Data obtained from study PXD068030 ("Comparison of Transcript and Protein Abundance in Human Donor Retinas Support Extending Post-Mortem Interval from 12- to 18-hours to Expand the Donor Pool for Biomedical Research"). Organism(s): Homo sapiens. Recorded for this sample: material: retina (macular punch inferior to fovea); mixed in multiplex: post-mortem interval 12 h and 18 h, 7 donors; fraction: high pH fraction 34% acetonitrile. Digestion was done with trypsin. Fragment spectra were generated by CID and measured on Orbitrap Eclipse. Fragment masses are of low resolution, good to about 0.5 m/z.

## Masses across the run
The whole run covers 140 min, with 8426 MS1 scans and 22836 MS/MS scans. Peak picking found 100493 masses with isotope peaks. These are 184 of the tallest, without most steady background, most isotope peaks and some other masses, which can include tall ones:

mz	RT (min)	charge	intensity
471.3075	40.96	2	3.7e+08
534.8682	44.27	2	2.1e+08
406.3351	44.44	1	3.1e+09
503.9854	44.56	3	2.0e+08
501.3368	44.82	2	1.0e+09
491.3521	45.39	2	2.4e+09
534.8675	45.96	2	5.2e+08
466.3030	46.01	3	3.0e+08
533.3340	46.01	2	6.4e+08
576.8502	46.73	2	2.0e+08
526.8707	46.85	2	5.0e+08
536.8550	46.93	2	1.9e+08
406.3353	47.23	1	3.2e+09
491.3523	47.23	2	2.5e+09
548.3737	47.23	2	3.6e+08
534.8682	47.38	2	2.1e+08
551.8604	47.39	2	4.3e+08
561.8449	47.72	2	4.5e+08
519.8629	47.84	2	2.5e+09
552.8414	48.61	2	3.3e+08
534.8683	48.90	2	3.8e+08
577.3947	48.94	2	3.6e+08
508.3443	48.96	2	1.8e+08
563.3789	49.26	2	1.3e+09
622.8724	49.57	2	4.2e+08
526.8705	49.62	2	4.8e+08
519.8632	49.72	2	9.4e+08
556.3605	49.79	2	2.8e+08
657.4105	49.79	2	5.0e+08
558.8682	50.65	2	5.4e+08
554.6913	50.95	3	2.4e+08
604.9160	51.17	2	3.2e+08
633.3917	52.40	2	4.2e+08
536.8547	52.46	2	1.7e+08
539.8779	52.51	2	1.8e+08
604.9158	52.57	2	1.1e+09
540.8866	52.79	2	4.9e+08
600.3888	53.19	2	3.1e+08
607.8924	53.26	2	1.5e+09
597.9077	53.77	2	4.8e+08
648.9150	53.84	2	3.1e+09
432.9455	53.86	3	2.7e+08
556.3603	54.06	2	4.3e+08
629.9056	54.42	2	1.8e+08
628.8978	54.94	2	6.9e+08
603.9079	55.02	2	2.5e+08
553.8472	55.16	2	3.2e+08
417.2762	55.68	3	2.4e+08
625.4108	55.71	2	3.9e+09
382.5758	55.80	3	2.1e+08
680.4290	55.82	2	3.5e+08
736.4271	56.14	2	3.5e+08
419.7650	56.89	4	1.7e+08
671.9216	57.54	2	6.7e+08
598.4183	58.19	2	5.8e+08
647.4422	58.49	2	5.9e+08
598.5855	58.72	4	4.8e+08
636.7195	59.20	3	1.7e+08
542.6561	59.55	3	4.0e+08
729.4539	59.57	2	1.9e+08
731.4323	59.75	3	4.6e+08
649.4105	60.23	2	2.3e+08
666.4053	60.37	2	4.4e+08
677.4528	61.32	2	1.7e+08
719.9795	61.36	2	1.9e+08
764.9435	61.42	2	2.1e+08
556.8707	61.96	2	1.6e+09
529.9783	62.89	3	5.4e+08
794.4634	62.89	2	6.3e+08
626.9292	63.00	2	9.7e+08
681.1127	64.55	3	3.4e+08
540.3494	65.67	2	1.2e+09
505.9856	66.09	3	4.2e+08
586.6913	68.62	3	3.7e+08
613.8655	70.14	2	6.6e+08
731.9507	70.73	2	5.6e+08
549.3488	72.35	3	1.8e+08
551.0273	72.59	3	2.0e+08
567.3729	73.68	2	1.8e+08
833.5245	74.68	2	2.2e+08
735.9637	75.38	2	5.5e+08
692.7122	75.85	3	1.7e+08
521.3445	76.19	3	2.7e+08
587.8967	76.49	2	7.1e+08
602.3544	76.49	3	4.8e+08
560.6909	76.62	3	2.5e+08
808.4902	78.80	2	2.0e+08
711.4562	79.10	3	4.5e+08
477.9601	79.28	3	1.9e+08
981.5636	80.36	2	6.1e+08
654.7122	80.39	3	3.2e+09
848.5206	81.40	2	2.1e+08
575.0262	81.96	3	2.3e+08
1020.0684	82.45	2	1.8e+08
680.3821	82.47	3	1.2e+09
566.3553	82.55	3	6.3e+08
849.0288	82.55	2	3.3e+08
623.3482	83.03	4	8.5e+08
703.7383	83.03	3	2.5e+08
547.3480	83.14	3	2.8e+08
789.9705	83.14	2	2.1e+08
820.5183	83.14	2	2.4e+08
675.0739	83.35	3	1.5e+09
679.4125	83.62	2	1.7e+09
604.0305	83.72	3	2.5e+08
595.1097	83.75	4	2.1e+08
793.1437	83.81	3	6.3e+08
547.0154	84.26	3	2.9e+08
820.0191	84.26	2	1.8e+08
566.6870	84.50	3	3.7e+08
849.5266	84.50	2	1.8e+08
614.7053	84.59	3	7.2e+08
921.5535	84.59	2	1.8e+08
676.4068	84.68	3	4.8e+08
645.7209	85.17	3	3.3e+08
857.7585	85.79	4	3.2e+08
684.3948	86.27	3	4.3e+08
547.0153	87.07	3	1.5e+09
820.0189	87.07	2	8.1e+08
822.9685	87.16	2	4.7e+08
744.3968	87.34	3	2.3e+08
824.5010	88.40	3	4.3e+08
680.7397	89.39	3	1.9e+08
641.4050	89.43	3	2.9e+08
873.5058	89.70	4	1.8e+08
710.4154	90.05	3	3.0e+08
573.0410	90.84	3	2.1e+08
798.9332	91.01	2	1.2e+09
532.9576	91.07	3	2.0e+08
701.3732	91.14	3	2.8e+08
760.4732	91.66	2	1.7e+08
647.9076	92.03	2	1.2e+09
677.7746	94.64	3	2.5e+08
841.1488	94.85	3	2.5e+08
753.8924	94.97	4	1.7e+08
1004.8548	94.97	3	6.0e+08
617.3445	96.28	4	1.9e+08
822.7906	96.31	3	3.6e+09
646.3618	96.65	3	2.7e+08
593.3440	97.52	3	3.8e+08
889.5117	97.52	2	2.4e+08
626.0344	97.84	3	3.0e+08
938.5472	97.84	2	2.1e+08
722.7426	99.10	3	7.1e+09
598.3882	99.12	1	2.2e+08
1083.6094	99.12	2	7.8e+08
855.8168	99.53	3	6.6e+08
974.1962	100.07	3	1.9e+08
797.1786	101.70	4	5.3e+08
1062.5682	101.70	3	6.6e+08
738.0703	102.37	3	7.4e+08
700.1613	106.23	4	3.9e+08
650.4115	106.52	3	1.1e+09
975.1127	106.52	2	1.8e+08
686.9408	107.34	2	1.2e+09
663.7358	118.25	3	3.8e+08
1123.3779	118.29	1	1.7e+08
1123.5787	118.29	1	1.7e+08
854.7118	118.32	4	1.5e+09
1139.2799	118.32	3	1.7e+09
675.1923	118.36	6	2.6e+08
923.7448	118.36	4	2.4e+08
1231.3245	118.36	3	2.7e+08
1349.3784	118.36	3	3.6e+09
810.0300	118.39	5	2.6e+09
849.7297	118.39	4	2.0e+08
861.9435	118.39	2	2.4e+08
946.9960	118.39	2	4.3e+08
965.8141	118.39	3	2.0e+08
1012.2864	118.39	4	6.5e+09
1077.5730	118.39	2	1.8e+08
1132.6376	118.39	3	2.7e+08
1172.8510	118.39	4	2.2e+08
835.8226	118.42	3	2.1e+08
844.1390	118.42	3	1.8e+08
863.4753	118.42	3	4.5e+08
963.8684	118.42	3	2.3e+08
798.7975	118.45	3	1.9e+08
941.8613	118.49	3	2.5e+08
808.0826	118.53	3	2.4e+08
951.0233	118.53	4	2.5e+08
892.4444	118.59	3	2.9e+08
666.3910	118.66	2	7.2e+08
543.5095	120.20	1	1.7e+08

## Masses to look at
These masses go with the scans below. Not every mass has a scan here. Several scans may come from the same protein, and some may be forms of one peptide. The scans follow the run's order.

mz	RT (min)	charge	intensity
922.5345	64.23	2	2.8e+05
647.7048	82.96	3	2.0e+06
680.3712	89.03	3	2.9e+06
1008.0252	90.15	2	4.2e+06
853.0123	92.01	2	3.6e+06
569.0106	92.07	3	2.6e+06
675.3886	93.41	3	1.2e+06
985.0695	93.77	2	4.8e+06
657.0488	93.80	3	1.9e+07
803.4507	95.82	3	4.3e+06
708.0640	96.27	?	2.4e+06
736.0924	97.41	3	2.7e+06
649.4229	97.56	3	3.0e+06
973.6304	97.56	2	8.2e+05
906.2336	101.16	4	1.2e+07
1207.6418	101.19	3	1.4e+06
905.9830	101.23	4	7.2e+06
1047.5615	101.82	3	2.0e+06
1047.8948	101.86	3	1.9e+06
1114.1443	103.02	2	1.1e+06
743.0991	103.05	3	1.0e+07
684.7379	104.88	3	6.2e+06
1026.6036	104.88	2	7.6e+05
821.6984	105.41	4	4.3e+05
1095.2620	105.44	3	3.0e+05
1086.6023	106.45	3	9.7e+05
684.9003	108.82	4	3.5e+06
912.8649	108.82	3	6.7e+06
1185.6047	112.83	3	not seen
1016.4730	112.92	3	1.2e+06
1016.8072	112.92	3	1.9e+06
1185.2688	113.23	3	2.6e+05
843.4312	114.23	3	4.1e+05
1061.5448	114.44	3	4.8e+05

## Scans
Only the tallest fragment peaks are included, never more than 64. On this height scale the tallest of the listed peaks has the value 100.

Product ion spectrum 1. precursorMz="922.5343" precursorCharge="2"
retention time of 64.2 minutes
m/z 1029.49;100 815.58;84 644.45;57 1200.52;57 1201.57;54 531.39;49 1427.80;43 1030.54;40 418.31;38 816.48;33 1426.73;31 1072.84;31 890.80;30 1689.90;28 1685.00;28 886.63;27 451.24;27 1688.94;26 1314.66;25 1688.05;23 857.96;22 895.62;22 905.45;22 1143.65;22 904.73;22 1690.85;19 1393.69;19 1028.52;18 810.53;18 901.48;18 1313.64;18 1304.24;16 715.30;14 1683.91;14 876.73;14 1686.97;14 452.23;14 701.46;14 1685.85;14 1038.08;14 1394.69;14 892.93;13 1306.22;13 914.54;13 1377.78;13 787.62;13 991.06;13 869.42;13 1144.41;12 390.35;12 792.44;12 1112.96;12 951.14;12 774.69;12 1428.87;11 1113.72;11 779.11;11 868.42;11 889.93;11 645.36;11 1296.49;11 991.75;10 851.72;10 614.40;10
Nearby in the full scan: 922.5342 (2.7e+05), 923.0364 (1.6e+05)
Top candidate: [TMTpro]-ILIGNPGC[Carbamidomethyl]TYK[TMTpro], 0.99
From: Alpha-ketoglutarate-dependent dioxygenase FTO (FTO, Q9C0B1)
Peak identities:
390.35	a1
418.31	b1
451.24	y1
531.39	b2
614.40	y2
644.45	b3
645.36	b3 iso1
701.46	b4
715.30	y3
815.58	b5
816.48	b5 iso1
895.62	b6-NH3
1029.49	y6
1030.54	y6 iso1
1143.65	y7
1200.52	y8
1201.57	y8 iso1
1313.64	y9
1393.69	b10
1394.69	b10 iso1
1426.73	y10

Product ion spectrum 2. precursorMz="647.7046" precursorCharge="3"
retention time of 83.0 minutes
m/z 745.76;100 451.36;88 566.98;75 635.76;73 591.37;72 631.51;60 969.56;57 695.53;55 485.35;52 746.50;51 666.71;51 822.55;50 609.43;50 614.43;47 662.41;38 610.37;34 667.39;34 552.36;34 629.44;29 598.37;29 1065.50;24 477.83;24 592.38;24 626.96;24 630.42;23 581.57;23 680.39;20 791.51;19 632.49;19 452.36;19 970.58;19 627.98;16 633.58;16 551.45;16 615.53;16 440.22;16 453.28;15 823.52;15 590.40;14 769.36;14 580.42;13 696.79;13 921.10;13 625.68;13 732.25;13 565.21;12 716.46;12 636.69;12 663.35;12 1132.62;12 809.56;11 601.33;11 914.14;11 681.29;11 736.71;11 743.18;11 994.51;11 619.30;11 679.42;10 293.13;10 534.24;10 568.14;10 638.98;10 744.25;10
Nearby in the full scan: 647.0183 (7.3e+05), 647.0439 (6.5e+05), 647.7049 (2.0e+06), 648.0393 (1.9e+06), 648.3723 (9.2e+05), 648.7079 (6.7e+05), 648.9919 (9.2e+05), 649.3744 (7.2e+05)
Top candidate: [TMTpro]-YALGLFYEAGTK[TMTpro], 0.99
From: Renalase (RNLS, Q5VYX0)
Peak identities:
440.22	a1
451.36	y1
452.36	y1 iso1
485.35	b6(2+)
552.36	y2
566.98	b7(2+)
609.43	y3
631.51	b8(2+)
666.71	b9(2+)
680.39	y4
681.29	y4 iso1
695.53	b10(2+)
745.76	b11(2+)
791.51	y5-H2O
809.56	y5
822.55	b5
823.52	b5 iso1
969.56	b6
970.58	b6 iso1
1132.62	b7

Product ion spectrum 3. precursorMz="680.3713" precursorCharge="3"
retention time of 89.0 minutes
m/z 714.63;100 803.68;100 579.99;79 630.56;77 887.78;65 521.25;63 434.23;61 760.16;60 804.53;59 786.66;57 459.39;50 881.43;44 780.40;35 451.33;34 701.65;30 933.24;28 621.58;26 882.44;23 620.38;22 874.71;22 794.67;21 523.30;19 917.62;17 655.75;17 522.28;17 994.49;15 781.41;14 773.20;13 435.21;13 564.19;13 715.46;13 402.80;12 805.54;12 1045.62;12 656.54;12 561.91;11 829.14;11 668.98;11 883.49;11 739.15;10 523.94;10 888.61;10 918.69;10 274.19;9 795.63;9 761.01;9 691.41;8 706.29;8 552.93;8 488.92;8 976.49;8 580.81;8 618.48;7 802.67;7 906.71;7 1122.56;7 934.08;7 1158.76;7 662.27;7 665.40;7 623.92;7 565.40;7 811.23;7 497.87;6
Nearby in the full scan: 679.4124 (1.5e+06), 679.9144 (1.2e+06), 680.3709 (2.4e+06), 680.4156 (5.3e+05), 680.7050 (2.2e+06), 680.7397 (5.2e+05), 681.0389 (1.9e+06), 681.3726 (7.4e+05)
Top candidate: [TMTpro]-ISDALLQLTC[Carbamidomethyl]VSC[Carbamidomethyl]VR, 0.99
From: Inverted formin-2 (INF2, Q27J81)
Peak identities:
274.19	y2
434.23	y3
435.21	y3 iso1
459.39	b6(2+)
488.92	y8-H2O(2+)
497.87	y8(2+)
521.25	y4
522.28	y4 iso1
523.30	b7(2+)
552.93	y9-H2O(2+)
561.91	y9(2+)
579.99	b8(2+)
618.48	y10(2+)
620.38	y5 or b3
621.58	b9-H2O(2+)
630.56	b9(2+)
691.41	b4
701.65	b10-H2O(2+) or y12-H2O(2+)
760.16	b11(2+)
780.40	y6
781.41	y6 iso1
794.67	b12-H2O(2+)
802.67	y14-H2O(2+)
803.68	b12(2+)
874.71	b13-H2O(2+)
881.43	y7
882.44	y7 iso1
917.62	b6
918.69	b6 iso1
933.24	b14(2+)
976.49	y8-H2O
994.49	y8
1045.62	b7
1122.56	y9
1158.76	b8

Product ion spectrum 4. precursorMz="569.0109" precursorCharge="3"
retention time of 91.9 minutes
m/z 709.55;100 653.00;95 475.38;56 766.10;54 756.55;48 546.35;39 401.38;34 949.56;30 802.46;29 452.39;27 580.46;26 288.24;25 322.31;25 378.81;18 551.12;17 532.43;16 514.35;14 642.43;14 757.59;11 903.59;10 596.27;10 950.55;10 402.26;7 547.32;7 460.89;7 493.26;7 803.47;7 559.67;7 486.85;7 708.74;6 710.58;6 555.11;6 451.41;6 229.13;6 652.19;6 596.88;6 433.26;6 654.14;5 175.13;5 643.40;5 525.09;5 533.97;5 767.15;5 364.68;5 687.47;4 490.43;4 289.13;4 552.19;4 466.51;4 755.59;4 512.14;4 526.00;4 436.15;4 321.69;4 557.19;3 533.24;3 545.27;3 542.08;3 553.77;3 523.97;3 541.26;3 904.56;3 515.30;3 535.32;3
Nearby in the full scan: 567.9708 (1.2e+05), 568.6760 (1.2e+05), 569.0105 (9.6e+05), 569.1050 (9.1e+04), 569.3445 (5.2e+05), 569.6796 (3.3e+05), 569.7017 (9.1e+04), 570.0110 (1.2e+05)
Top candidate: [TMTpro]-QLPIFC[Carbamidomethyl]QLILR, 0.99
From: Inverted formin-2 (INF2, Q27J81)
Peak identities:
175.13	y1
288.24	y2
321.69	y5(2+)
378.81	b4(2+)
401.38	y3
402.26	y3 iso1
433.26	b1
452.39	b5(2+)
475.38	y7(2+)
514.35	y4
515.30	y4 iso1
546.35	b2
547.32	b2 iso1
580.46	y9(2+)
596.27	b7(2+)
642.43	y5
653.00	b8(2+)
709.55	b9(2+)
756.55	b4
757.59	b4 iso1
766.10	b10(2+)
802.46	y6
803.47	y6 iso1
903.59	b5
904.56	b5 iso1
949.56	y7
950.55	y7 iso1

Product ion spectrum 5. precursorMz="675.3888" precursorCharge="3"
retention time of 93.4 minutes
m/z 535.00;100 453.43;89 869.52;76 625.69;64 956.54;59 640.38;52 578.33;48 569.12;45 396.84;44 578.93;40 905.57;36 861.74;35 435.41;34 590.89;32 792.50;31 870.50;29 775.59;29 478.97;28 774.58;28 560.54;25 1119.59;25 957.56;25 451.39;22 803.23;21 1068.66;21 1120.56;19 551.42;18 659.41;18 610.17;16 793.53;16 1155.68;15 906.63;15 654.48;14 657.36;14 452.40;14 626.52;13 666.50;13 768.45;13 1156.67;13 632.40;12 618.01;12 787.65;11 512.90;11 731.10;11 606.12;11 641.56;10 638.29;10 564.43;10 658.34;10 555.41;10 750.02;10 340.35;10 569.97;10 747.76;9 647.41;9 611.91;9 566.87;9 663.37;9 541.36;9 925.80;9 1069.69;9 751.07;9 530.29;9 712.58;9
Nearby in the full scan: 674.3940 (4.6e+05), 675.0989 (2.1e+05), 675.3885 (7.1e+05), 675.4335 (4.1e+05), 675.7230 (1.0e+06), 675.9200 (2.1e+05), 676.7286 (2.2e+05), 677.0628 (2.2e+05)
Top candidate: [TMTpro]-FVQLLYSPIENIQR, 0.99
From: Catenin beta-1 (CTNNB1, P35222)
Peak identities:
435.41	y7(2+)
453.43	b5(2+)
478.97	y8(2+)
530.29	y4
535.00	b6(2+)
551.42	b2 or y9-H2O(2+)
560.54	y9(2+)
578.33	b7(2+)
618.01	b8-H2O(2+)
659.41	y5
792.50	b4
793.53	b4 iso1
861.74	b12(2+)
869.52	y7
870.50	y7 iso1
905.57	b5
906.63	b5 iso1
925.80	b13(2+)
956.54	y8
957.56	y8 iso1
1068.66	b6
1069.69	b6 iso1
1119.59	y9
1120.56	y9 iso1
1155.68	b7
1156.67	b7 iso1

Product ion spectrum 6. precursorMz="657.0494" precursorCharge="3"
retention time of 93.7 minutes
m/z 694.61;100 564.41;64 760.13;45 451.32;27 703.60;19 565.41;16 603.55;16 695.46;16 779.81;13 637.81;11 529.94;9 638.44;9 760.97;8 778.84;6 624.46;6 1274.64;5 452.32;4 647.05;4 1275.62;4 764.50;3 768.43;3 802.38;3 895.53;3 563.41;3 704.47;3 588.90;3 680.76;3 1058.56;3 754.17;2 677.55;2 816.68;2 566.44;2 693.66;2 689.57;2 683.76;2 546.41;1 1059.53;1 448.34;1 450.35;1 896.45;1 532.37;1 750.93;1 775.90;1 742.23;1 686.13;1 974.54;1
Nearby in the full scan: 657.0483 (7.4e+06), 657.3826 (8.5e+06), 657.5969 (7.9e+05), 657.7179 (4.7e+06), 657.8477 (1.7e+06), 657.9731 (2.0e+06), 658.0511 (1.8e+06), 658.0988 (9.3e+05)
Top candidate: [TMTpro]-ELSNFYFSIIK[TMTpro], 0.99
From: Isoleucine--tRNA ligase, mitochondrial (IARS2, Q9NSE4)
Peak identities:
451.32	y1
452.32	y1 iso1
529.94	b6(2+)
564.41	y2
565.41	y2 iso1
603.55	b7(2+)
637.81	b8-H2O(2+)
647.05	b8(2+)
677.55	y3
694.61	b9-H2O(2+)
703.60	b9(2+)
760.13	b10(2+)
764.50	y4
768.43	y10(2+)
895.53	b5
896.45	b5 iso1
1058.56	b6
1059.53	b6 iso1
1274.64	b8-H2O

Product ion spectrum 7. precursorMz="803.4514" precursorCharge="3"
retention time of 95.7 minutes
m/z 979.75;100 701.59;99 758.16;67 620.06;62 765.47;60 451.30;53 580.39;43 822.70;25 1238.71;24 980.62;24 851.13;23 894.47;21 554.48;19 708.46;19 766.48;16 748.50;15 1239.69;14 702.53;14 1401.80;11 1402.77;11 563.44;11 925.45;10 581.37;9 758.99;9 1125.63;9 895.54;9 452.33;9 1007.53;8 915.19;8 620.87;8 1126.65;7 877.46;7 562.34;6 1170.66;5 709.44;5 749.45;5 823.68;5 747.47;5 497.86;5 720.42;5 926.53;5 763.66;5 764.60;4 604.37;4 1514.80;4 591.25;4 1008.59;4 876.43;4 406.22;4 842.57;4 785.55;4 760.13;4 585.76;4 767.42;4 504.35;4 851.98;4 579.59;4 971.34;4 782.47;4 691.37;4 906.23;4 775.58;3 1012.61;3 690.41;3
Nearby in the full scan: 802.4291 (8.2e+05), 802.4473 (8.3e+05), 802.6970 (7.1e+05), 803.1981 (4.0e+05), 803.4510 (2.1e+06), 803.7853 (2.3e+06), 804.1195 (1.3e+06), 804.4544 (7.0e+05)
Top candidate: [TMTpro]-LWTGYSLLYLEGQEK[TMTpro], 0.99
From: Collagen alpha-4(IV) chain (COL4A4, P53420)
Peak identities:
451.30	y1
452.33	y1 iso1
504.35	y6(2+)
554.48	b7-H2O(2+)
562.34	y2-H2O
563.44	b7(2+)
580.39	y2
581.37	y2 iso1
585.76	y7(2+)
604.37	b2
620.06	b8(2+)
691.37	y3-NH3
701.59	b9(2+)
708.46	y3
709.44	y3 iso1
747.47	y4-H2O
748.50	y4-NH3
749.45	y4-NH3 iso1
758.16	b10(2+)
765.47	y4
766.48	y4 iso1
822.70	b11(2+)
851.13	b12(2+)
876.43	y5-H2O
877.46	y5-NH3
894.47	y5
895.54	y5 iso1
915.19	b13(2+)
925.45	b5
926.53	b5 iso1
979.75	b14(2+)
1007.53	y6
1008.59	y6 iso1
1012.61	b6
1125.63	b7
1126.65	b7 iso1
1170.66	y7
1238.71	b8
1239.69	b8 iso1
1401.80	b9
1402.77	b9 iso1
1514.80	b10

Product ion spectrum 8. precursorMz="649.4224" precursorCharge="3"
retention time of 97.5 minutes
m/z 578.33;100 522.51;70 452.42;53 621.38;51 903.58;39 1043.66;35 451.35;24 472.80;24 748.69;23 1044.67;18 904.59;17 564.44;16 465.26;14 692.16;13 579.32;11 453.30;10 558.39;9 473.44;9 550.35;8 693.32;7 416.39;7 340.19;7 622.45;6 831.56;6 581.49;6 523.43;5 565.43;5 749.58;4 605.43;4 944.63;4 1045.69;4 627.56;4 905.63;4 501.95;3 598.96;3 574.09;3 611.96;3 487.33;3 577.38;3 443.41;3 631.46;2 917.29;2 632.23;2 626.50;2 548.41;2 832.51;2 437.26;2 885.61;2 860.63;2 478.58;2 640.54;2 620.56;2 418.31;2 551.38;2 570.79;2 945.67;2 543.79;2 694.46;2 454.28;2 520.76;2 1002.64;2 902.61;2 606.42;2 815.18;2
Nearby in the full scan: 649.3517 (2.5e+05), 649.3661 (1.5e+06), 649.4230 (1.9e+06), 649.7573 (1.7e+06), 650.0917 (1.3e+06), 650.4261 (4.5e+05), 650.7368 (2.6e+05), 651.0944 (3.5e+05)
Top candidate: [TMTpro]-ISIGGVLVPLELK[TMTpro], 0.99
From: CB1 cannabinoid receptor-interacting protein 1 (CNRIP1, Q96F85)
Peak identities:
416.39	b6(2+)
418.31	b1
451.35	y1
452.42	y5(2+)
472.80	b7(2+)
487.33	b2-H2O
501.95	y6(2+)
522.51	b8(2+)
558.39	y7(2+)
564.44	y2
565.43	y2 iso1
692.16	b11(2+)
748.69	b12(2+)
831.56	b6
832.51	b6 iso1
885.61	y5-H2O
903.58	y5
904.59	y5 iso1
944.63	b7
945.67	b7 iso1
1002.64	y6
1043.66	b8
1044.67	b8 iso1

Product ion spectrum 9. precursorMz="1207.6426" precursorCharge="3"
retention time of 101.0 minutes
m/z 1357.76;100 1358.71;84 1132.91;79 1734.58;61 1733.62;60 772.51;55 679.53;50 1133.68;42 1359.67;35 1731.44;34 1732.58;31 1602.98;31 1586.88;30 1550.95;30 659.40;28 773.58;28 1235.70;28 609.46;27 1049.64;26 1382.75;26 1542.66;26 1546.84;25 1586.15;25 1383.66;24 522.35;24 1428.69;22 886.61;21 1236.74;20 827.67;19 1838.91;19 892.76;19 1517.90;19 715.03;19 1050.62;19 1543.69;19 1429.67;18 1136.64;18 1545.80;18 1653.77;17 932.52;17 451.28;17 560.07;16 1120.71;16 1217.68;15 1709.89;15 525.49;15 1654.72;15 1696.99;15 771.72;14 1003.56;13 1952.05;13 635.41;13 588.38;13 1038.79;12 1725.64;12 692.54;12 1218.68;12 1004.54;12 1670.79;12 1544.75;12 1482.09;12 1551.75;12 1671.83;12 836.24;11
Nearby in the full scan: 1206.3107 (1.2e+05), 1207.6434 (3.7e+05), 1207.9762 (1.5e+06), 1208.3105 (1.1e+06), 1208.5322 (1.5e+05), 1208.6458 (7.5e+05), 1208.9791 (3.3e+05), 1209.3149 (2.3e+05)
Top candidate: [TMTpro]-LGLALNYSVFYYEIQNAPEQAC[Carbamidomethyl]HLAK[TMTpro], 0.99
From: 14-3-3 protein gamma (YWHAG, P61981)
Peak identities:
451.28	y1
522.35	y2
525.49	b7(2+)
588.38	b3
635.41	y3
659.40	b4
679.53	y9(2+)
715.03	y10(2+)
772.51	y4 or b5
886.61	b6
892.76	y13(2+)
932.52	y5
1003.56	y6
1038.79	y15(2+)
1049.64	b7
1050.62	b7 iso1
1132.91	b17(2+)
1136.64	b8
1217.68	b9-H2O
1235.70	b9
1236.74	b9 iso1
1357.76	y9
1358.71	y9 iso1
1382.75	b10
1383.66	b10 iso1
1428.69	y10
1429.67	y10 iso1
1482.09	y22(2+)
1542.66	y11
1543.69	y11 iso1
1545.80	b11
1586.15	b25(2+)
1653.77	y12-NH3
1654.72	y12-NH3 iso1
1670.79	y12
1671.83	y12 iso1

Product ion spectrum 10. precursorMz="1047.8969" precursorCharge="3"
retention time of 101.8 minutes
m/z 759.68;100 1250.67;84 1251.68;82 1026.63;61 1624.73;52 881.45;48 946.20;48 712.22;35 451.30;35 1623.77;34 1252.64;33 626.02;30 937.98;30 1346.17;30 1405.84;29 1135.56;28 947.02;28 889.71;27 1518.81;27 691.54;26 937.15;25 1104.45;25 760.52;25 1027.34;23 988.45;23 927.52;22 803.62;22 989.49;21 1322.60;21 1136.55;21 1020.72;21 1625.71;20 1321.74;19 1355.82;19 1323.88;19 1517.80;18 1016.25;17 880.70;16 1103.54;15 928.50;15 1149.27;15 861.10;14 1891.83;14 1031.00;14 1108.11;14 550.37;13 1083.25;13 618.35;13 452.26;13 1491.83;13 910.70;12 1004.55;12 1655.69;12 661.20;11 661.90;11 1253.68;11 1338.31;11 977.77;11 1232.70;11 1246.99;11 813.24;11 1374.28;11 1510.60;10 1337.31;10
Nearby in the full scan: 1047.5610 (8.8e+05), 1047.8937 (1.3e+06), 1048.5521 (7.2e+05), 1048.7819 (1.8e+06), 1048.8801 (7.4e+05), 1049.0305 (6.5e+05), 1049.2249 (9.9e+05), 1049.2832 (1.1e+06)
Top candidate: [TMTpro]-YGSYN[Deamidated]VFWTSNPGLPLLTEM[Oxidation]VK[TMTpro], 0.55; else [TMTpro]-YGSYNVFWTSNPGLPLLTEM[Oxidation]VK[TMTpro] selected as M+1, 0.25; else [TMTpro]-YGSYNVFWTSN[Deamidated]PGLPLLTEM[Oxidation]VK[TMTpro], 0.10
From: Mannosyl-oligosaccharide glucosidase (MOGS, Q13724)
Peak identities, assuming the first:
451.30	y1
452.26	y1 iso1
550.37	y2
626.02	y8(2+)
759.68	y11(2+)
813.24	b11(2+)
910.70	y14(2+)
927.52	y5
928.50	y5 iso1
946.20	b14(2+)
1108.11	b17(2+)
1135.56	y7-H2O
1232.70	y8-H2O
1250.67	y8
1251.68	y8 iso1
1322.60	b8
1337.31	b21-H2O(2+)
1346.17	b21(2+)
1510.60	b10
1517.80	y11
1624.73	b11
1625.71	b11 iso1
1891.83	b14

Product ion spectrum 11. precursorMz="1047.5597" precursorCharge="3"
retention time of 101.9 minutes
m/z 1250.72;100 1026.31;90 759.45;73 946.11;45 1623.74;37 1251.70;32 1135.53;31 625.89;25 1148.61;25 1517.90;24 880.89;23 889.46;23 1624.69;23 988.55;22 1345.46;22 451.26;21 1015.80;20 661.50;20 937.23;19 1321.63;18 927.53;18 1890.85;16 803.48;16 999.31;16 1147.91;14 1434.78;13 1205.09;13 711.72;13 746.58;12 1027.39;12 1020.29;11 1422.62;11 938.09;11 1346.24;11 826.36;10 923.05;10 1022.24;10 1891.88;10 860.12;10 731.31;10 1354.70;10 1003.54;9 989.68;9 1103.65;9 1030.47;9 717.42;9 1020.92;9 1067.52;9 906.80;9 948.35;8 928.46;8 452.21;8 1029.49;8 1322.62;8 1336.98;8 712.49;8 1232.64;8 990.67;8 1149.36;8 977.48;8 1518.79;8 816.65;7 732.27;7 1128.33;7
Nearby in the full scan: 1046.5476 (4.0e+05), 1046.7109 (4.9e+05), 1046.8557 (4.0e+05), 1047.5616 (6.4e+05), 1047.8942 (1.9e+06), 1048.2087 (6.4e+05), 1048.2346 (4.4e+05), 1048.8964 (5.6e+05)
Top candidate: [TMTpro]-YGSYNVFWTSNPGLPLLTEM[Oxidation]VK[TMTpro], 0.99
From: Mannosyl-oligosaccharide glucosidase (MOGS, Q13724)
Peak identities:
451.26	y1
452.21	y1 iso1
625.89	y8(2+)
661.50	b8(2+)
759.45	y11(2+)
803.48	b11-H2O(2+)
816.65	y12(2+)
826.36	y4
860.12	y13(2+)
889.46	b5
927.53	y5
928.46	y5 iso1
946.11	b14(2+)
988.55	b6
989.68	b6 iso1
1003.54	y15(2+)
1135.53	b7
1232.64	y8-H2O
1250.72	y8
1251.70	y8 iso1
1321.63	b8
1322.62	b8 iso1
1422.62	b9
1517.90	y11
1518.79	y11 iso1
1623.74	b11
1624.69	b11 iso1
1890.85	b14
1891.88	b14 iso1

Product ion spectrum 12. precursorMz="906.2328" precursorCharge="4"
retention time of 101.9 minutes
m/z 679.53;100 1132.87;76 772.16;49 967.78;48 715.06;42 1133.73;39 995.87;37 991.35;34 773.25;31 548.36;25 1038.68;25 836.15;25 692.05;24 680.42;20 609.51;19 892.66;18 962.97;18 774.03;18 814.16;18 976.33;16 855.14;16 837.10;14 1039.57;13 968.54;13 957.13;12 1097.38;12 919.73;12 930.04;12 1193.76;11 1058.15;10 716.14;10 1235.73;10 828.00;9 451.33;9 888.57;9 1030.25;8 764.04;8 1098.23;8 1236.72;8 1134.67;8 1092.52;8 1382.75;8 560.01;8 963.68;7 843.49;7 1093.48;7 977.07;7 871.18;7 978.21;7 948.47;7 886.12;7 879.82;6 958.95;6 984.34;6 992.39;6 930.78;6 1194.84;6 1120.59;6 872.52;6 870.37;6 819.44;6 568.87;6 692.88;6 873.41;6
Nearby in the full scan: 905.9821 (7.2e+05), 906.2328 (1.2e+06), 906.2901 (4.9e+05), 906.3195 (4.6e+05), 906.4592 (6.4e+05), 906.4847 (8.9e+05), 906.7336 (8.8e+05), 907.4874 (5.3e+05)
Top candidate: [TMTpro]-LGLALNYSVFYYEIQNAPEQAC[Carbamidomethyl]HLAK[TMTpro] selected as M+1, 0.85
From: 14-3-3 protein gamma (YWHAG, P61981)
Peak identities:
451.33	y1
679.53	y9(2+)
692.05	b10(2+)
715.06	y10(2+)
772.16	y11(2+) or y4
836.15	y12(2+)
855.14	b12(2+)
892.66	y13(2+)
919.73	b13(2+)
957.13	y14(2+)
976.33	b14(2+)
1038.68	y15(2+)
1097.38	b16(2+)
1132.87	b17(2+)
1193.76	y17(2+)
1235.73	b9
1382.75	b10

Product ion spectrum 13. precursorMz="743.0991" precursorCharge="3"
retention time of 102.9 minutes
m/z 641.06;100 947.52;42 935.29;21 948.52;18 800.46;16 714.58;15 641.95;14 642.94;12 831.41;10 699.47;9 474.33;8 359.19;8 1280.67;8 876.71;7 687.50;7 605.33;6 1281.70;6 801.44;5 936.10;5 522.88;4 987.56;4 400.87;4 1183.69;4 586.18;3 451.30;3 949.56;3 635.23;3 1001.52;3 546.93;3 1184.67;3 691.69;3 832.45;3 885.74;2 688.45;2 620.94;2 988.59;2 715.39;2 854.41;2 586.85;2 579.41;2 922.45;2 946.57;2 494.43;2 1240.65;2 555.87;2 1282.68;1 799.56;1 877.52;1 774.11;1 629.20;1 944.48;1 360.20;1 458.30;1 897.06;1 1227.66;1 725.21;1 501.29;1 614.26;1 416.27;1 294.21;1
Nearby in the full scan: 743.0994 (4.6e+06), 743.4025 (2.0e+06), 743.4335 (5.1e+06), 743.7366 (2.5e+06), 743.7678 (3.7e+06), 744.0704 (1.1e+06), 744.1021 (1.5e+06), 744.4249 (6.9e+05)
Top candidate: [TMTpro]-VDPALFPPVPLFTAVPSR, 0.90
From: Mannosyl-oligosaccharide glucosidase (MOGS, Q13724)
Peak identities:
359.19	y3
360.20	y3 iso1
474.33	b6(2+)
620.94	b9(2+)
641.06	y12(2+)
687.50	b4
688.45	b4 iso1
714.58	y13(2+)
800.46	b5
801.44	b5 iso1
876.71	b14-H2O(2+)
885.74	b14(2+)
935.29	b15(2+)
947.52	b6
948.52	b6 iso1
987.56	y9
988.59	y9 iso1
1183.69	y11
1184.67	y11 iso1
1280.67	y12
1281.70	y12 iso1

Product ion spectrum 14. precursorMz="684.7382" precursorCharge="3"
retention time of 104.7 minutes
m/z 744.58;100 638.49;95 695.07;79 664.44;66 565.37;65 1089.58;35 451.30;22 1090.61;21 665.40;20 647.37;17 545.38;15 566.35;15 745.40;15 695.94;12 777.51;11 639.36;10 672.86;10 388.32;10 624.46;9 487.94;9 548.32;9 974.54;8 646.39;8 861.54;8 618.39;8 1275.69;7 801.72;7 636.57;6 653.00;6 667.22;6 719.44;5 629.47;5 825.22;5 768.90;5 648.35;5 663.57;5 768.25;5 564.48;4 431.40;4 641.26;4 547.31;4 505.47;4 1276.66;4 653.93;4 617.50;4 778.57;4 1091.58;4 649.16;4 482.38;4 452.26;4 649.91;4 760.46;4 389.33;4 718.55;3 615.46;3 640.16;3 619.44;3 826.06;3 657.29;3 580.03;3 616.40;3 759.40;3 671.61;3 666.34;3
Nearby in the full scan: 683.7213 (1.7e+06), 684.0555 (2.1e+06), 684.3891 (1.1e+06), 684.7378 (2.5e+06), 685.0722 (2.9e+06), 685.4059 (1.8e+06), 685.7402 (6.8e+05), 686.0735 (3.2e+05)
Top candidate: [TMTpro]-SILDQLDWIVNK[TMTpro], 0.99
From: Origin recognition complex subunit 2 (ORC2, Q13416)
Peak identities:
451.30	y1
452.26	y1 iso1
482.38	y5(2+)
487.94	b6(2+)
505.47	b2
545.38	b7(2+)
547.31	y2-H2O
548.32	y2-NH3
565.37	y2
566.35	y2 iso1
618.39	b3
619.44	b3 iso1
638.49	b8(2+)
646.39	y3-H2O
647.37	y3-NH3
648.35	y3-NH3 iso1
664.44	y3
665.40	y3 iso1
695.07	b9(2+)
744.58	b10(2+)
760.46	y4-NH3
777.51	y4
778.57	y4 iso1
861.54	b5
974.54	b6
1089.58	b7
1090.61	b7 iso1
1275.69	b8
1276.66	b8 iso1

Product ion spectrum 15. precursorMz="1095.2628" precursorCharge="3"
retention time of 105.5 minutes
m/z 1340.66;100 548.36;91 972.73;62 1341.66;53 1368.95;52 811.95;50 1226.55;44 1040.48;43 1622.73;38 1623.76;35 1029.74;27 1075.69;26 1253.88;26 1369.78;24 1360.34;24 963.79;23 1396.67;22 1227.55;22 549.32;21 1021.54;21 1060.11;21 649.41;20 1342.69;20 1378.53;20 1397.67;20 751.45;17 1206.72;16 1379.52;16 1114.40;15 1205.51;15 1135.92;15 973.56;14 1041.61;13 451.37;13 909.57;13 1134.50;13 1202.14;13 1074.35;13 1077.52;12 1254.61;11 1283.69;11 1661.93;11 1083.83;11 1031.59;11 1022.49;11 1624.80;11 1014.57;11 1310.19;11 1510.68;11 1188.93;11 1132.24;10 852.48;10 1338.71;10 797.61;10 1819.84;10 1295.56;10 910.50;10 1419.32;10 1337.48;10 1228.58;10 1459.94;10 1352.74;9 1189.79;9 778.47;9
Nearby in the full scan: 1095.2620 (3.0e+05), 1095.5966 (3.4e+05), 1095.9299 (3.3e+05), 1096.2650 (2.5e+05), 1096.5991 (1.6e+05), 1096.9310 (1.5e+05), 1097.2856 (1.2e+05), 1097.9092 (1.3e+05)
Top candidate: [TMTpro]-AYVITGMWNPNAPVFLALNEETPK[TMTpro], 0.99
From: Rab GTPase-activating protein 1-like (RABGAP1L, Q5R372)
Peak identities:
451.37	y1
548.36	y2
549.32	y2 iso1
649.41	y3
751.45	b4
778.47	y4
811.95	b12(2+)
852.48	b5
909.57	b6
972.73	y15(2+)
1021.54	y6
1029.74	y16(2+)
1040.48	b7 or b16(2+)
1075.69	b17(2+)
1132.24	b18(2+)
1134.50	y7
1205.51	y8
1226.55	b8
1227.55	b8 iso1
1253.88	b20(2+)
1340.66	b9
1341.66	b9 iso1
1368.95	b22(2+)
1622.73	b12
1623.76	b12 iso1
1661.93	y12

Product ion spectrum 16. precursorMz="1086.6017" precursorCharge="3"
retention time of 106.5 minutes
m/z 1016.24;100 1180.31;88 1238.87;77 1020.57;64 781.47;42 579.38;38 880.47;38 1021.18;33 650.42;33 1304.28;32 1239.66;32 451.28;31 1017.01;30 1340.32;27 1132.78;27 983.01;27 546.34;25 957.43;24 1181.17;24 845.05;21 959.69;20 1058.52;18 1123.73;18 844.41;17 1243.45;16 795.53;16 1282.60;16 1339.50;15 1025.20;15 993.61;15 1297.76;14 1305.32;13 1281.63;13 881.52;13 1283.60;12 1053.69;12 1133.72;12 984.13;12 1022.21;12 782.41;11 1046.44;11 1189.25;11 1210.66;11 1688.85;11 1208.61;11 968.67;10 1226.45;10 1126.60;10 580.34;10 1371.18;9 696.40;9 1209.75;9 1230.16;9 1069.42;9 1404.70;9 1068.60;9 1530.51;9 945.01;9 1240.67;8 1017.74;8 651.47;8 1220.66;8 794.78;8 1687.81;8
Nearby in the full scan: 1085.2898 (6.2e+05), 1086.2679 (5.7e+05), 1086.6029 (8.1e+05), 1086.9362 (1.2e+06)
Top candidate: unassigned

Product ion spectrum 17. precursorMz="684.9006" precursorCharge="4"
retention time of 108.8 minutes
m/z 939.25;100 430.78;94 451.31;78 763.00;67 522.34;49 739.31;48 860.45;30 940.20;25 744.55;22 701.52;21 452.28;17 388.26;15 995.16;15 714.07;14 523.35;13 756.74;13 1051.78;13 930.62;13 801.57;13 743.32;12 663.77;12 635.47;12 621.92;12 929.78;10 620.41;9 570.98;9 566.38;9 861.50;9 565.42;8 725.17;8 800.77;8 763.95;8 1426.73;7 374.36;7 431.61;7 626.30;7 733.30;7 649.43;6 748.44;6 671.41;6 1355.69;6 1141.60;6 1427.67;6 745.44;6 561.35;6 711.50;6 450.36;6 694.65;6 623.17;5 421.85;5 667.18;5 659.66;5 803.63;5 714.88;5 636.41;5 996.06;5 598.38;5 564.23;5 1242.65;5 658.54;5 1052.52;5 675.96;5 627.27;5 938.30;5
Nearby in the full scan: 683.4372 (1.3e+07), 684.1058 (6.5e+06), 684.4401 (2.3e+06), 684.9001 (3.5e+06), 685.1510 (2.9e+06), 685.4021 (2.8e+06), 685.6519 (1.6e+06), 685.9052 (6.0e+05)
Top candidate: [Acetyl]-AGEQK[TMTpro]PSSNLLEQFILLAK[TMTpro], 0.99
From: COP9 signalosome complex subunit 7b (COPS7B, Q9H9Q2)
Peak identities:
430.78	b5(2+)
451.31	y1
452.28	y1 iso1
522.34	y2
523.35	y2 iso1
566.38	b8(2+)
635.47	y3
636.41	y3 iso1
748.44	y4
803.63	y11(2+)
860.45	b5
939.25	y14(2+)
995.16	b15(2+)
1051.78	b16(2+)

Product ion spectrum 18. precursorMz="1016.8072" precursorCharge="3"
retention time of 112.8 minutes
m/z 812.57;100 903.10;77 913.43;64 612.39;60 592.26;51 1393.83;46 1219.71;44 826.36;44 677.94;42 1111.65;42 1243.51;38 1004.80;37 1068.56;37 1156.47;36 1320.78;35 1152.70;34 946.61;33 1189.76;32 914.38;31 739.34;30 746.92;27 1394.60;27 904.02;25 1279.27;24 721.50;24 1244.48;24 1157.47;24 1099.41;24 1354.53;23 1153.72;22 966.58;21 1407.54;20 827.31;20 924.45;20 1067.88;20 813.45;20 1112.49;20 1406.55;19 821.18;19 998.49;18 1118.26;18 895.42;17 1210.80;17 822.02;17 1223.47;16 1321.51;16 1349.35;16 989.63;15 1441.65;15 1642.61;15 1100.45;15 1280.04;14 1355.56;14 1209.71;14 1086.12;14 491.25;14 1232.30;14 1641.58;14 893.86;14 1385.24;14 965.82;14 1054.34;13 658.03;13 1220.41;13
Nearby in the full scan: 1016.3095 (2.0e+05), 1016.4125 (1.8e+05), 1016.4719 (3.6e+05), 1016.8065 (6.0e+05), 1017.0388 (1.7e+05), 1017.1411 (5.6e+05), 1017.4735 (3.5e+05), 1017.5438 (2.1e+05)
Top candidate: [TMTpro]-EDDFLNNAMSSLYSGWSSFTTGASR selected as M+1, 0.99
From: ADP-ribosylation factor GTPase-activating protein 1 (ARFGAP1, Q8N6T3)
Peak identities:
491.25	y5
592.26	y6
612.39	b8(2+)
677.94	b9(2+)
739.34	y7
812.57	b12-H2O(2+)
826.36	y8
827.31	y8 iso1
893.86	b13-H2O(2+)
895.42	y9-H2O
903.10	b13(2+)
913.43	y9
914.38	y9 iso1
924.45	b5
946.61	b14(2+)
1067.88	b16(2+)
1099.41	y10
1100.45	y10 iso1
1111.65	b17(2+)
1156.47	y11
1157.47	y11 iso1
1219.71	b19-H2O(2+)
1223.47	b8
1243.51	y12
1244.48	y12 iso1
1279.27	b20(2+)
1320.78	b21-H2O(2+)
1354.53	b9
1355.56	b9 iso1
1393.83	b23(2+)
1406.55	y13
1407.54	y13 iso1
1441.65	b10

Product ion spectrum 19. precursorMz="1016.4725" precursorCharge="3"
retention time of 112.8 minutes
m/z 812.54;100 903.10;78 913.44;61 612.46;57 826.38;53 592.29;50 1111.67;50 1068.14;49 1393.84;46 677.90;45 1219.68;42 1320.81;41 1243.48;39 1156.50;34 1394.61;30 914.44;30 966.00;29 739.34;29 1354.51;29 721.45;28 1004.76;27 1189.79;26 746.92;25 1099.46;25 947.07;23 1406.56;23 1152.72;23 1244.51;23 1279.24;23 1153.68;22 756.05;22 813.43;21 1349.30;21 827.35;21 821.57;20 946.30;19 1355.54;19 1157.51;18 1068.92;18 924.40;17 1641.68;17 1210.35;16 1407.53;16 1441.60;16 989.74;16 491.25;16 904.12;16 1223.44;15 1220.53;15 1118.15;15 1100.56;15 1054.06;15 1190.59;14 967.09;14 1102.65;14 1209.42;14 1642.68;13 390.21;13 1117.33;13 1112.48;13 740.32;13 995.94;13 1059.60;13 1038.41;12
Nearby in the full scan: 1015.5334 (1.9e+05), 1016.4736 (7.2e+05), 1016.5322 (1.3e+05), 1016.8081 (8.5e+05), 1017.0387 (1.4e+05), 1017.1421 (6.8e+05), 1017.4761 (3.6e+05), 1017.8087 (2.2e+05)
Top candidate: [TMTpro]-EDDFLNNAMSSLYSGWSSFTTGASR, 0.99
From: ADP-ribosylation factor GTPase-activating protein 1 (ARFGAP1, Q8N6T3)
Peak identities:
390.21	y4
491.25	y5
592.29	y6
612.46	b8(2+)
677.90	b9(2+)
721.45	b10(2+) or y7-H2O
739.34	y7
740.32	y7 iso1
812.54	b12-H2O(2+)
821.57	b12(2+)
826.38	y8
827.35	y8 iso1
903.10	b13(2+)
913.44	y9
914.44	y9 iso1
924.40	b5
946.30	b14(2+)
966.00	b15-H2O(2+)
1038.41	b6
1068.14	b16(2+)
1099.46	y10
1100.56	y10 iso1
1102.65	b17-H2O(2+)
1111.67	b17(2+)
1156.50	y11
1157.51	y11 iso1
1219.68	b19-H2O(2+)
1223.44	b8
1243.48	y12
1244.51	y12 iso1
1279.24	b20(2+)
1320.81	b21-H2O(2+)
1349.30	b22-H2O(2+)
1354.51	b9
1355.54	b9 iso1
1393.84	b23(2+)
1406.56	y13
1407.53	y13 iso1
1441.60	b10
1641.68	b12
1642.68	b12 iso1

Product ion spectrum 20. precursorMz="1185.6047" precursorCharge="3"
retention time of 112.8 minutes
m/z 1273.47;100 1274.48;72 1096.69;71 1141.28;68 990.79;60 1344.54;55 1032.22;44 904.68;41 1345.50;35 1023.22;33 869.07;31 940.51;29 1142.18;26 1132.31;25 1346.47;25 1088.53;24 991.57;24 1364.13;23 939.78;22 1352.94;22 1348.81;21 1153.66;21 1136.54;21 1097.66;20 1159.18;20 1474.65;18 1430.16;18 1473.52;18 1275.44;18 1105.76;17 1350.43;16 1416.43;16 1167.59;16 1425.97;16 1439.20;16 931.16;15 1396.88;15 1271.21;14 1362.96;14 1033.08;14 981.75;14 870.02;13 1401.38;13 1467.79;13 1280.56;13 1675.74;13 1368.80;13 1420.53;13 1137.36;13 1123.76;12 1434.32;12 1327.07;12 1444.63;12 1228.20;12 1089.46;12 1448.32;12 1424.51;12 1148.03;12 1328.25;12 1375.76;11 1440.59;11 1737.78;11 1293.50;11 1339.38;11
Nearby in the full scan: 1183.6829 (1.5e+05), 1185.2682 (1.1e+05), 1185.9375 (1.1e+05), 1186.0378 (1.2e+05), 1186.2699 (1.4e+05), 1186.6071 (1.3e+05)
Top candidate: [TMTpro]-ALALGASTVMM[Oxidation]GSLLAATTEAPGEYFFSDGVR selected as M+1, 0.30; else [TMTpro]-ALALGASTVM[Oxidation]MGSLLAATTEAPGEYFFSDGVR selected as M+1, 0.25
From: Inosine-5'-monophosphate dehydrogenase 1 (IMPDH1, P20839), if the peptide is right
Peak identities, assuming the first:
869.07	b15(2+)
904.68	b16(2+)
931.16	b17-H2O(2+)
990.79	b18(2+)
1032.22	b19-H2O(2+)
1088.53	b9
1089.46	b9 iso1
1096.69	b20-H2O(2+)
1105.76	b20(2+)
1141.28	b21(2+)
1273.47	y11
1274.48	y11 iso1
1344.54	y12
1345.50	y12 iso1
1364.13	b25(2+)
1473.52	y13
1474.65	y13 iso1
1675.74	y15

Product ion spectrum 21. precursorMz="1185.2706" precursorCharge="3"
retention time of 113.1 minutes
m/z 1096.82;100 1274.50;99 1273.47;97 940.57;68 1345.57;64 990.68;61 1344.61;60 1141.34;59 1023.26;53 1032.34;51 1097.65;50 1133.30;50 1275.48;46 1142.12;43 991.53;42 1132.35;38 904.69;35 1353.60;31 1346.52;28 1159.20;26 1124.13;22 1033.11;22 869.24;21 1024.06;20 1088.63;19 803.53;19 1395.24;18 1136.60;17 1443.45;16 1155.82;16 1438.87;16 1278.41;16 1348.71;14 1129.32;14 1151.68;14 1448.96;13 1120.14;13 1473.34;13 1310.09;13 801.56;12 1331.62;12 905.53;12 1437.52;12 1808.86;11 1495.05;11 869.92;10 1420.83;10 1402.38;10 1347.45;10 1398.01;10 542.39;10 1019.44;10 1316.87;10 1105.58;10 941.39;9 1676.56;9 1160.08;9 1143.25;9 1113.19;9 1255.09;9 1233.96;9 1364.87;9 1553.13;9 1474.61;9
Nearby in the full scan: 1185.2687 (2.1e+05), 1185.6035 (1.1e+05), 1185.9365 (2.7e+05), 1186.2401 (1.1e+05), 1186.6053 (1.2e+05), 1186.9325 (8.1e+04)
Top candidate: [TMTpro]-ALALGASTVM[Oxidation]MGSLLAATTEAPGEYFFSDGVR, 0.35; else [TMTpro]-ALALGASTVMM[Oxidation]GSLLAATTEAPGEYFFSDGVR, 0.25
From: Inosine-5'-monophosphate dehydrogenase 1 (IMPDH1, P20839), if the peptide is right
Peak identities, assuming the first:
542.39	b3-H2O
801.56	b6
904.69	b16(2+)
990.68	b18(2+) or y8
1032.34	b19-H2O(2+)
1088.63	b9
1096.82	b20-H2O(2+)
1105.58	b20(2+)
1132.35	b21-H2O(2+)
1141.34	b21(2+)
1233.96	y23(2+)
1273.47	y11
1344.61	y12
1348.71	b11-H2O

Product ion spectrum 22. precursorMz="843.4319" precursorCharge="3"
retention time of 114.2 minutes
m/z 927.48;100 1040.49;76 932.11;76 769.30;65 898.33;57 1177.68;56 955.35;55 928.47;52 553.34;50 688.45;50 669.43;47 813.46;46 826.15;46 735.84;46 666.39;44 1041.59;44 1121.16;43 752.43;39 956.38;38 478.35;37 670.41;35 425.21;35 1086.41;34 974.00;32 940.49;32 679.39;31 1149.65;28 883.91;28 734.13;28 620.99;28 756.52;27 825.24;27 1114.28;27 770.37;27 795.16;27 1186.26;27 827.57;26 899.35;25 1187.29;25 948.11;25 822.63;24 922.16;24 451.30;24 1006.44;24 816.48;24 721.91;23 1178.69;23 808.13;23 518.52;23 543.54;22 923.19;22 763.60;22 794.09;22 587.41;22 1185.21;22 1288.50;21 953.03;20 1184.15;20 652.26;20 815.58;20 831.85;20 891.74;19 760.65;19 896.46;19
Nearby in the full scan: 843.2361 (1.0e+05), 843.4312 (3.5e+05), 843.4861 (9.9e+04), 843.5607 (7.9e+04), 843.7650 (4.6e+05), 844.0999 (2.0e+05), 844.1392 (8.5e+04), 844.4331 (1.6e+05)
Top candidate: [TMTpro]-DYSVEGMSDSLLNFLQHLR, 0.99
From: General transcription factor IIH subunit 4 (GTF2H4, Q92759)
Peak identities:
425.21	y3
553.34	y4
587.41	y15(3+) or b8(2+)
620.99	y10(2+)
652.26	b3-H2O
666.39	y5
679.39	b10-H2O(2+)
688.45	b10(2+)
721.91	y12(2+)
735.84	b11-H2O(2+)
769.30	b4
770.37	b4 iso1
813.46	y6
898.33	b5
899.35	b5 iso1
927.48	y7
928.47	y7 iso1
932.11	b14(2+)
955.35	b6
956.38	b6 iso1
1040.49	y8
1041.59	y8 iso1
1086.41	b7
1121.16	b17(2+)
1177.68	b18(2+)
1288.50	b9

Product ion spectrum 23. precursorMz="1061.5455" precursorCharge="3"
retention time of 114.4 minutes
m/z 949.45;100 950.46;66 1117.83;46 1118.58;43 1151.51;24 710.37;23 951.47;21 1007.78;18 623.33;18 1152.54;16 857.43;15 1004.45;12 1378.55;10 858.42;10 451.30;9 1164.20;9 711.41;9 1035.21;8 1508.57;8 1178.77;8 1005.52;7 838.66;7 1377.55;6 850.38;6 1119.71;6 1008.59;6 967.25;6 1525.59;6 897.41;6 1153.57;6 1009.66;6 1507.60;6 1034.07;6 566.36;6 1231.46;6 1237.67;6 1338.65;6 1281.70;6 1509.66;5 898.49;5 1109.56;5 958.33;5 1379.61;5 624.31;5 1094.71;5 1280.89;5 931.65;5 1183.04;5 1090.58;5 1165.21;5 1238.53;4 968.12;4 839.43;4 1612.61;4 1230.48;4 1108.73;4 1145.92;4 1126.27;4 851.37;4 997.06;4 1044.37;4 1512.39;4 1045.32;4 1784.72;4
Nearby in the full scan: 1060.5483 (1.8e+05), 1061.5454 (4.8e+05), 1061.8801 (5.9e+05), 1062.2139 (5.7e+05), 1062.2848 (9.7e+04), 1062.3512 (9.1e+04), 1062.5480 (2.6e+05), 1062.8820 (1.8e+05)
Top candidate: [TMTpro]-MDWLVPATC[Carbamidomethyl]EPIQSVFFFSGDK[TMTpro], 0.99
From: Vitronectin (VTN, P04004)
Peak identities:
451.30	y1
566.36	y2
623.33	y3
624.31	y3 iso1
710.37	y4
711.41	y4 iso1
838.66	y12(2+)
850.38	b4
851.37	b4 iso1
857.43	y5
858.42	y5 iso1
949.45	b5
950.46	b5 iso1
1004.45	y6
1005.52	y6 iso1
1007.78	b15-H2O(2+)
1117.83	y17(2+)
1151.51	y7
1152.54	y7 iso1
1378.55	b9
1379.61	b9 iso1
1507.60	b10

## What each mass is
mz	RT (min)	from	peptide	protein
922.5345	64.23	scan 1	[TMTpro]-ILIGNPGC[Carbamidomethyl]TYK[TMTpro]	FTO
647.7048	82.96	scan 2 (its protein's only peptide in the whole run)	[TMTpro]-YALGLFYEAGTK[TMTpro]	RNLS (rests on one peptide)
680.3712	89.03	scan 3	[TMTpro]-ISDALLQLTC[Carbamidomethyl]VSC[Carbamidomethyl]VR	INF2
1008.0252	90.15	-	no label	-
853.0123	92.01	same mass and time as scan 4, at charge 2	[TMTpro]-QLPIFC[Carbamidomethyl]QLILR	INF2
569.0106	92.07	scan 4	[TMTpro]-QLPIFC[Carbamidomethyl]QLILR	INF2
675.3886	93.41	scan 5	[TMTpro]-FVQLLYSPIENIQR	CTNNB1
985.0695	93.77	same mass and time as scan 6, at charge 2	[TMTpro]-ELSNFYFSIIK[TMTpro]	IARS2
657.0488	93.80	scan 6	[TMTpro]-ELSNFYFSIIK[TMTpro]	IARS2
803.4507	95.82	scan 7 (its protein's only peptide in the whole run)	[TMTpro]-LWTGYSLLYLEGQEK[TMTpro]	COL4A4 (rests on one peptide)
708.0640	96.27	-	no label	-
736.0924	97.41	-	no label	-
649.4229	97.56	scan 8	[TMTpro]-ISIGGVLVPLELK[TMTpro]	CNRIP1
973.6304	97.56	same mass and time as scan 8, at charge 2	[TMTpro]-ISIGGVLVPLELK[TMTpro]	CNRIP1
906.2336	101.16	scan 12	[TMTpro]-LGLALNYSVFYYEIQNAPEQAC[Carbamidomethyl]HLAK[TMTpro] selected as M+1	YWHAG
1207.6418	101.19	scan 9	[TMTpro]-LGLALNYSVFYYEIQNAPEQAC[Carbamidomethyl]HLAK[TMTpro]	YWHAG
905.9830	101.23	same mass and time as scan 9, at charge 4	[TMTpro]-LGLALNYSVFYYEIQNAPEQAC[Carbamidomethyl]HLAK[TMTpro]	YWHAG
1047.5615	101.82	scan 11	[TMTpro]-YGSYNVFWTSNPGLPLLTEM[Oxidation]VK[TMTpro]	MOGS
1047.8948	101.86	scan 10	[TMTpro]-YGSYN[Deamidated]VFWTSNPGLPLLTEM[Oxidation]VK[TMTpro] (uncertain)	MOGS
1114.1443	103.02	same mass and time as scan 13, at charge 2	[TMTpro]-VDPALFPPVPLFTAVPSR	MOGS
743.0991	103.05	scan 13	[TMTpro]-VDPALFPPVPLFTAVPSR	MOGS
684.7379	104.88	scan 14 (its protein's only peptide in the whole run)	[TMTpro]-SILDQLDWIVNK[TMTpro]	ORC2 (rests on one peptide)
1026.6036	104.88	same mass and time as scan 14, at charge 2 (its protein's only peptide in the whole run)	[TMTpro]-SILDQLDWIVNK[TMTpro]	ORC2 (rests on one peptide)
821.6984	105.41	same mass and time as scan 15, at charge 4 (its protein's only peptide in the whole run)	[TMTpro]-AYVITGMWNPNAPVFLALNEETPK[TMTpro]	RABGAP1L (rests on one peptide)
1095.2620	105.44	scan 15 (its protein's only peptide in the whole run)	[TMTpro]-AYVITGMWNPNAPVFLALNEETPK[TMTpro]	RABGAP1L (rests on one peptide)
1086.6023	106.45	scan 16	no label	-
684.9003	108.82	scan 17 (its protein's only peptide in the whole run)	[Acetyl]-AGEQK[TMTpro]PSSNLLEQFILLAK[TMTpro]	COPS7B (rests on one peptide)
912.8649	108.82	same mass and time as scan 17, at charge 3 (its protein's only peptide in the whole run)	[Acetyl]-AGEQK[TMTpro]PSSNLLEQFILLAK[TMTpro]	COPS7B (rests on one peptide)
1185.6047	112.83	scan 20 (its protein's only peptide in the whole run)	[TMTpro]-ALALGASTVMM[Oxidation]GSLLAATTEAPGEYFFSDGVR selected as M+1 (only a guess)	IMPDH1, if the peptide is right (rests on one peptide)
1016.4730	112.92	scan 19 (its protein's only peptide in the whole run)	[TMTpro]-EDDFLNNAMSSLYSGWSSFTTGASR	ARFGAP1 (rests on one peptide)
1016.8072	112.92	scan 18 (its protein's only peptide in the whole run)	[TMTpro]-EDDFLNNAMSSLYSGWSSFTTGASR selected as M+1	ARFGAP1 (rests on one peptide)
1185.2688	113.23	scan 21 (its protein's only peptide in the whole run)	[TMTpro]-ALALGASTVM[Oxidation]MGSLLAATTEAPGEYFFSDGVR (only a guess)	IMPDH1, if the peptide is right (rests on one peptide)
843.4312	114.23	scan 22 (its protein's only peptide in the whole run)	[TMTpro]-DYSVEGMSDSLLNFLQHLR	GTF2H4 (rests on one peptide)
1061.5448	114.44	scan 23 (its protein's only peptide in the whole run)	[TMTpro]-MDWLVPATC[Carbamidomethyl]EPIQSVFFFSGDK[TMTpro]	VTN (rests on one peptide)

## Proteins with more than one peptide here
- Scans 3 and 4: 2 peptides of Inverted formin-2 (INF2, Q27J81). These scans cover residues 92-106 and 753-763 of its 1249 residues.
- Scans 10, 11 and 13: 2 peptides of Mannosyl-oligosaccharide glucosidase (MOGS, Q13724). These scans cover residues 257-278 and 424-441 of its 837 residues.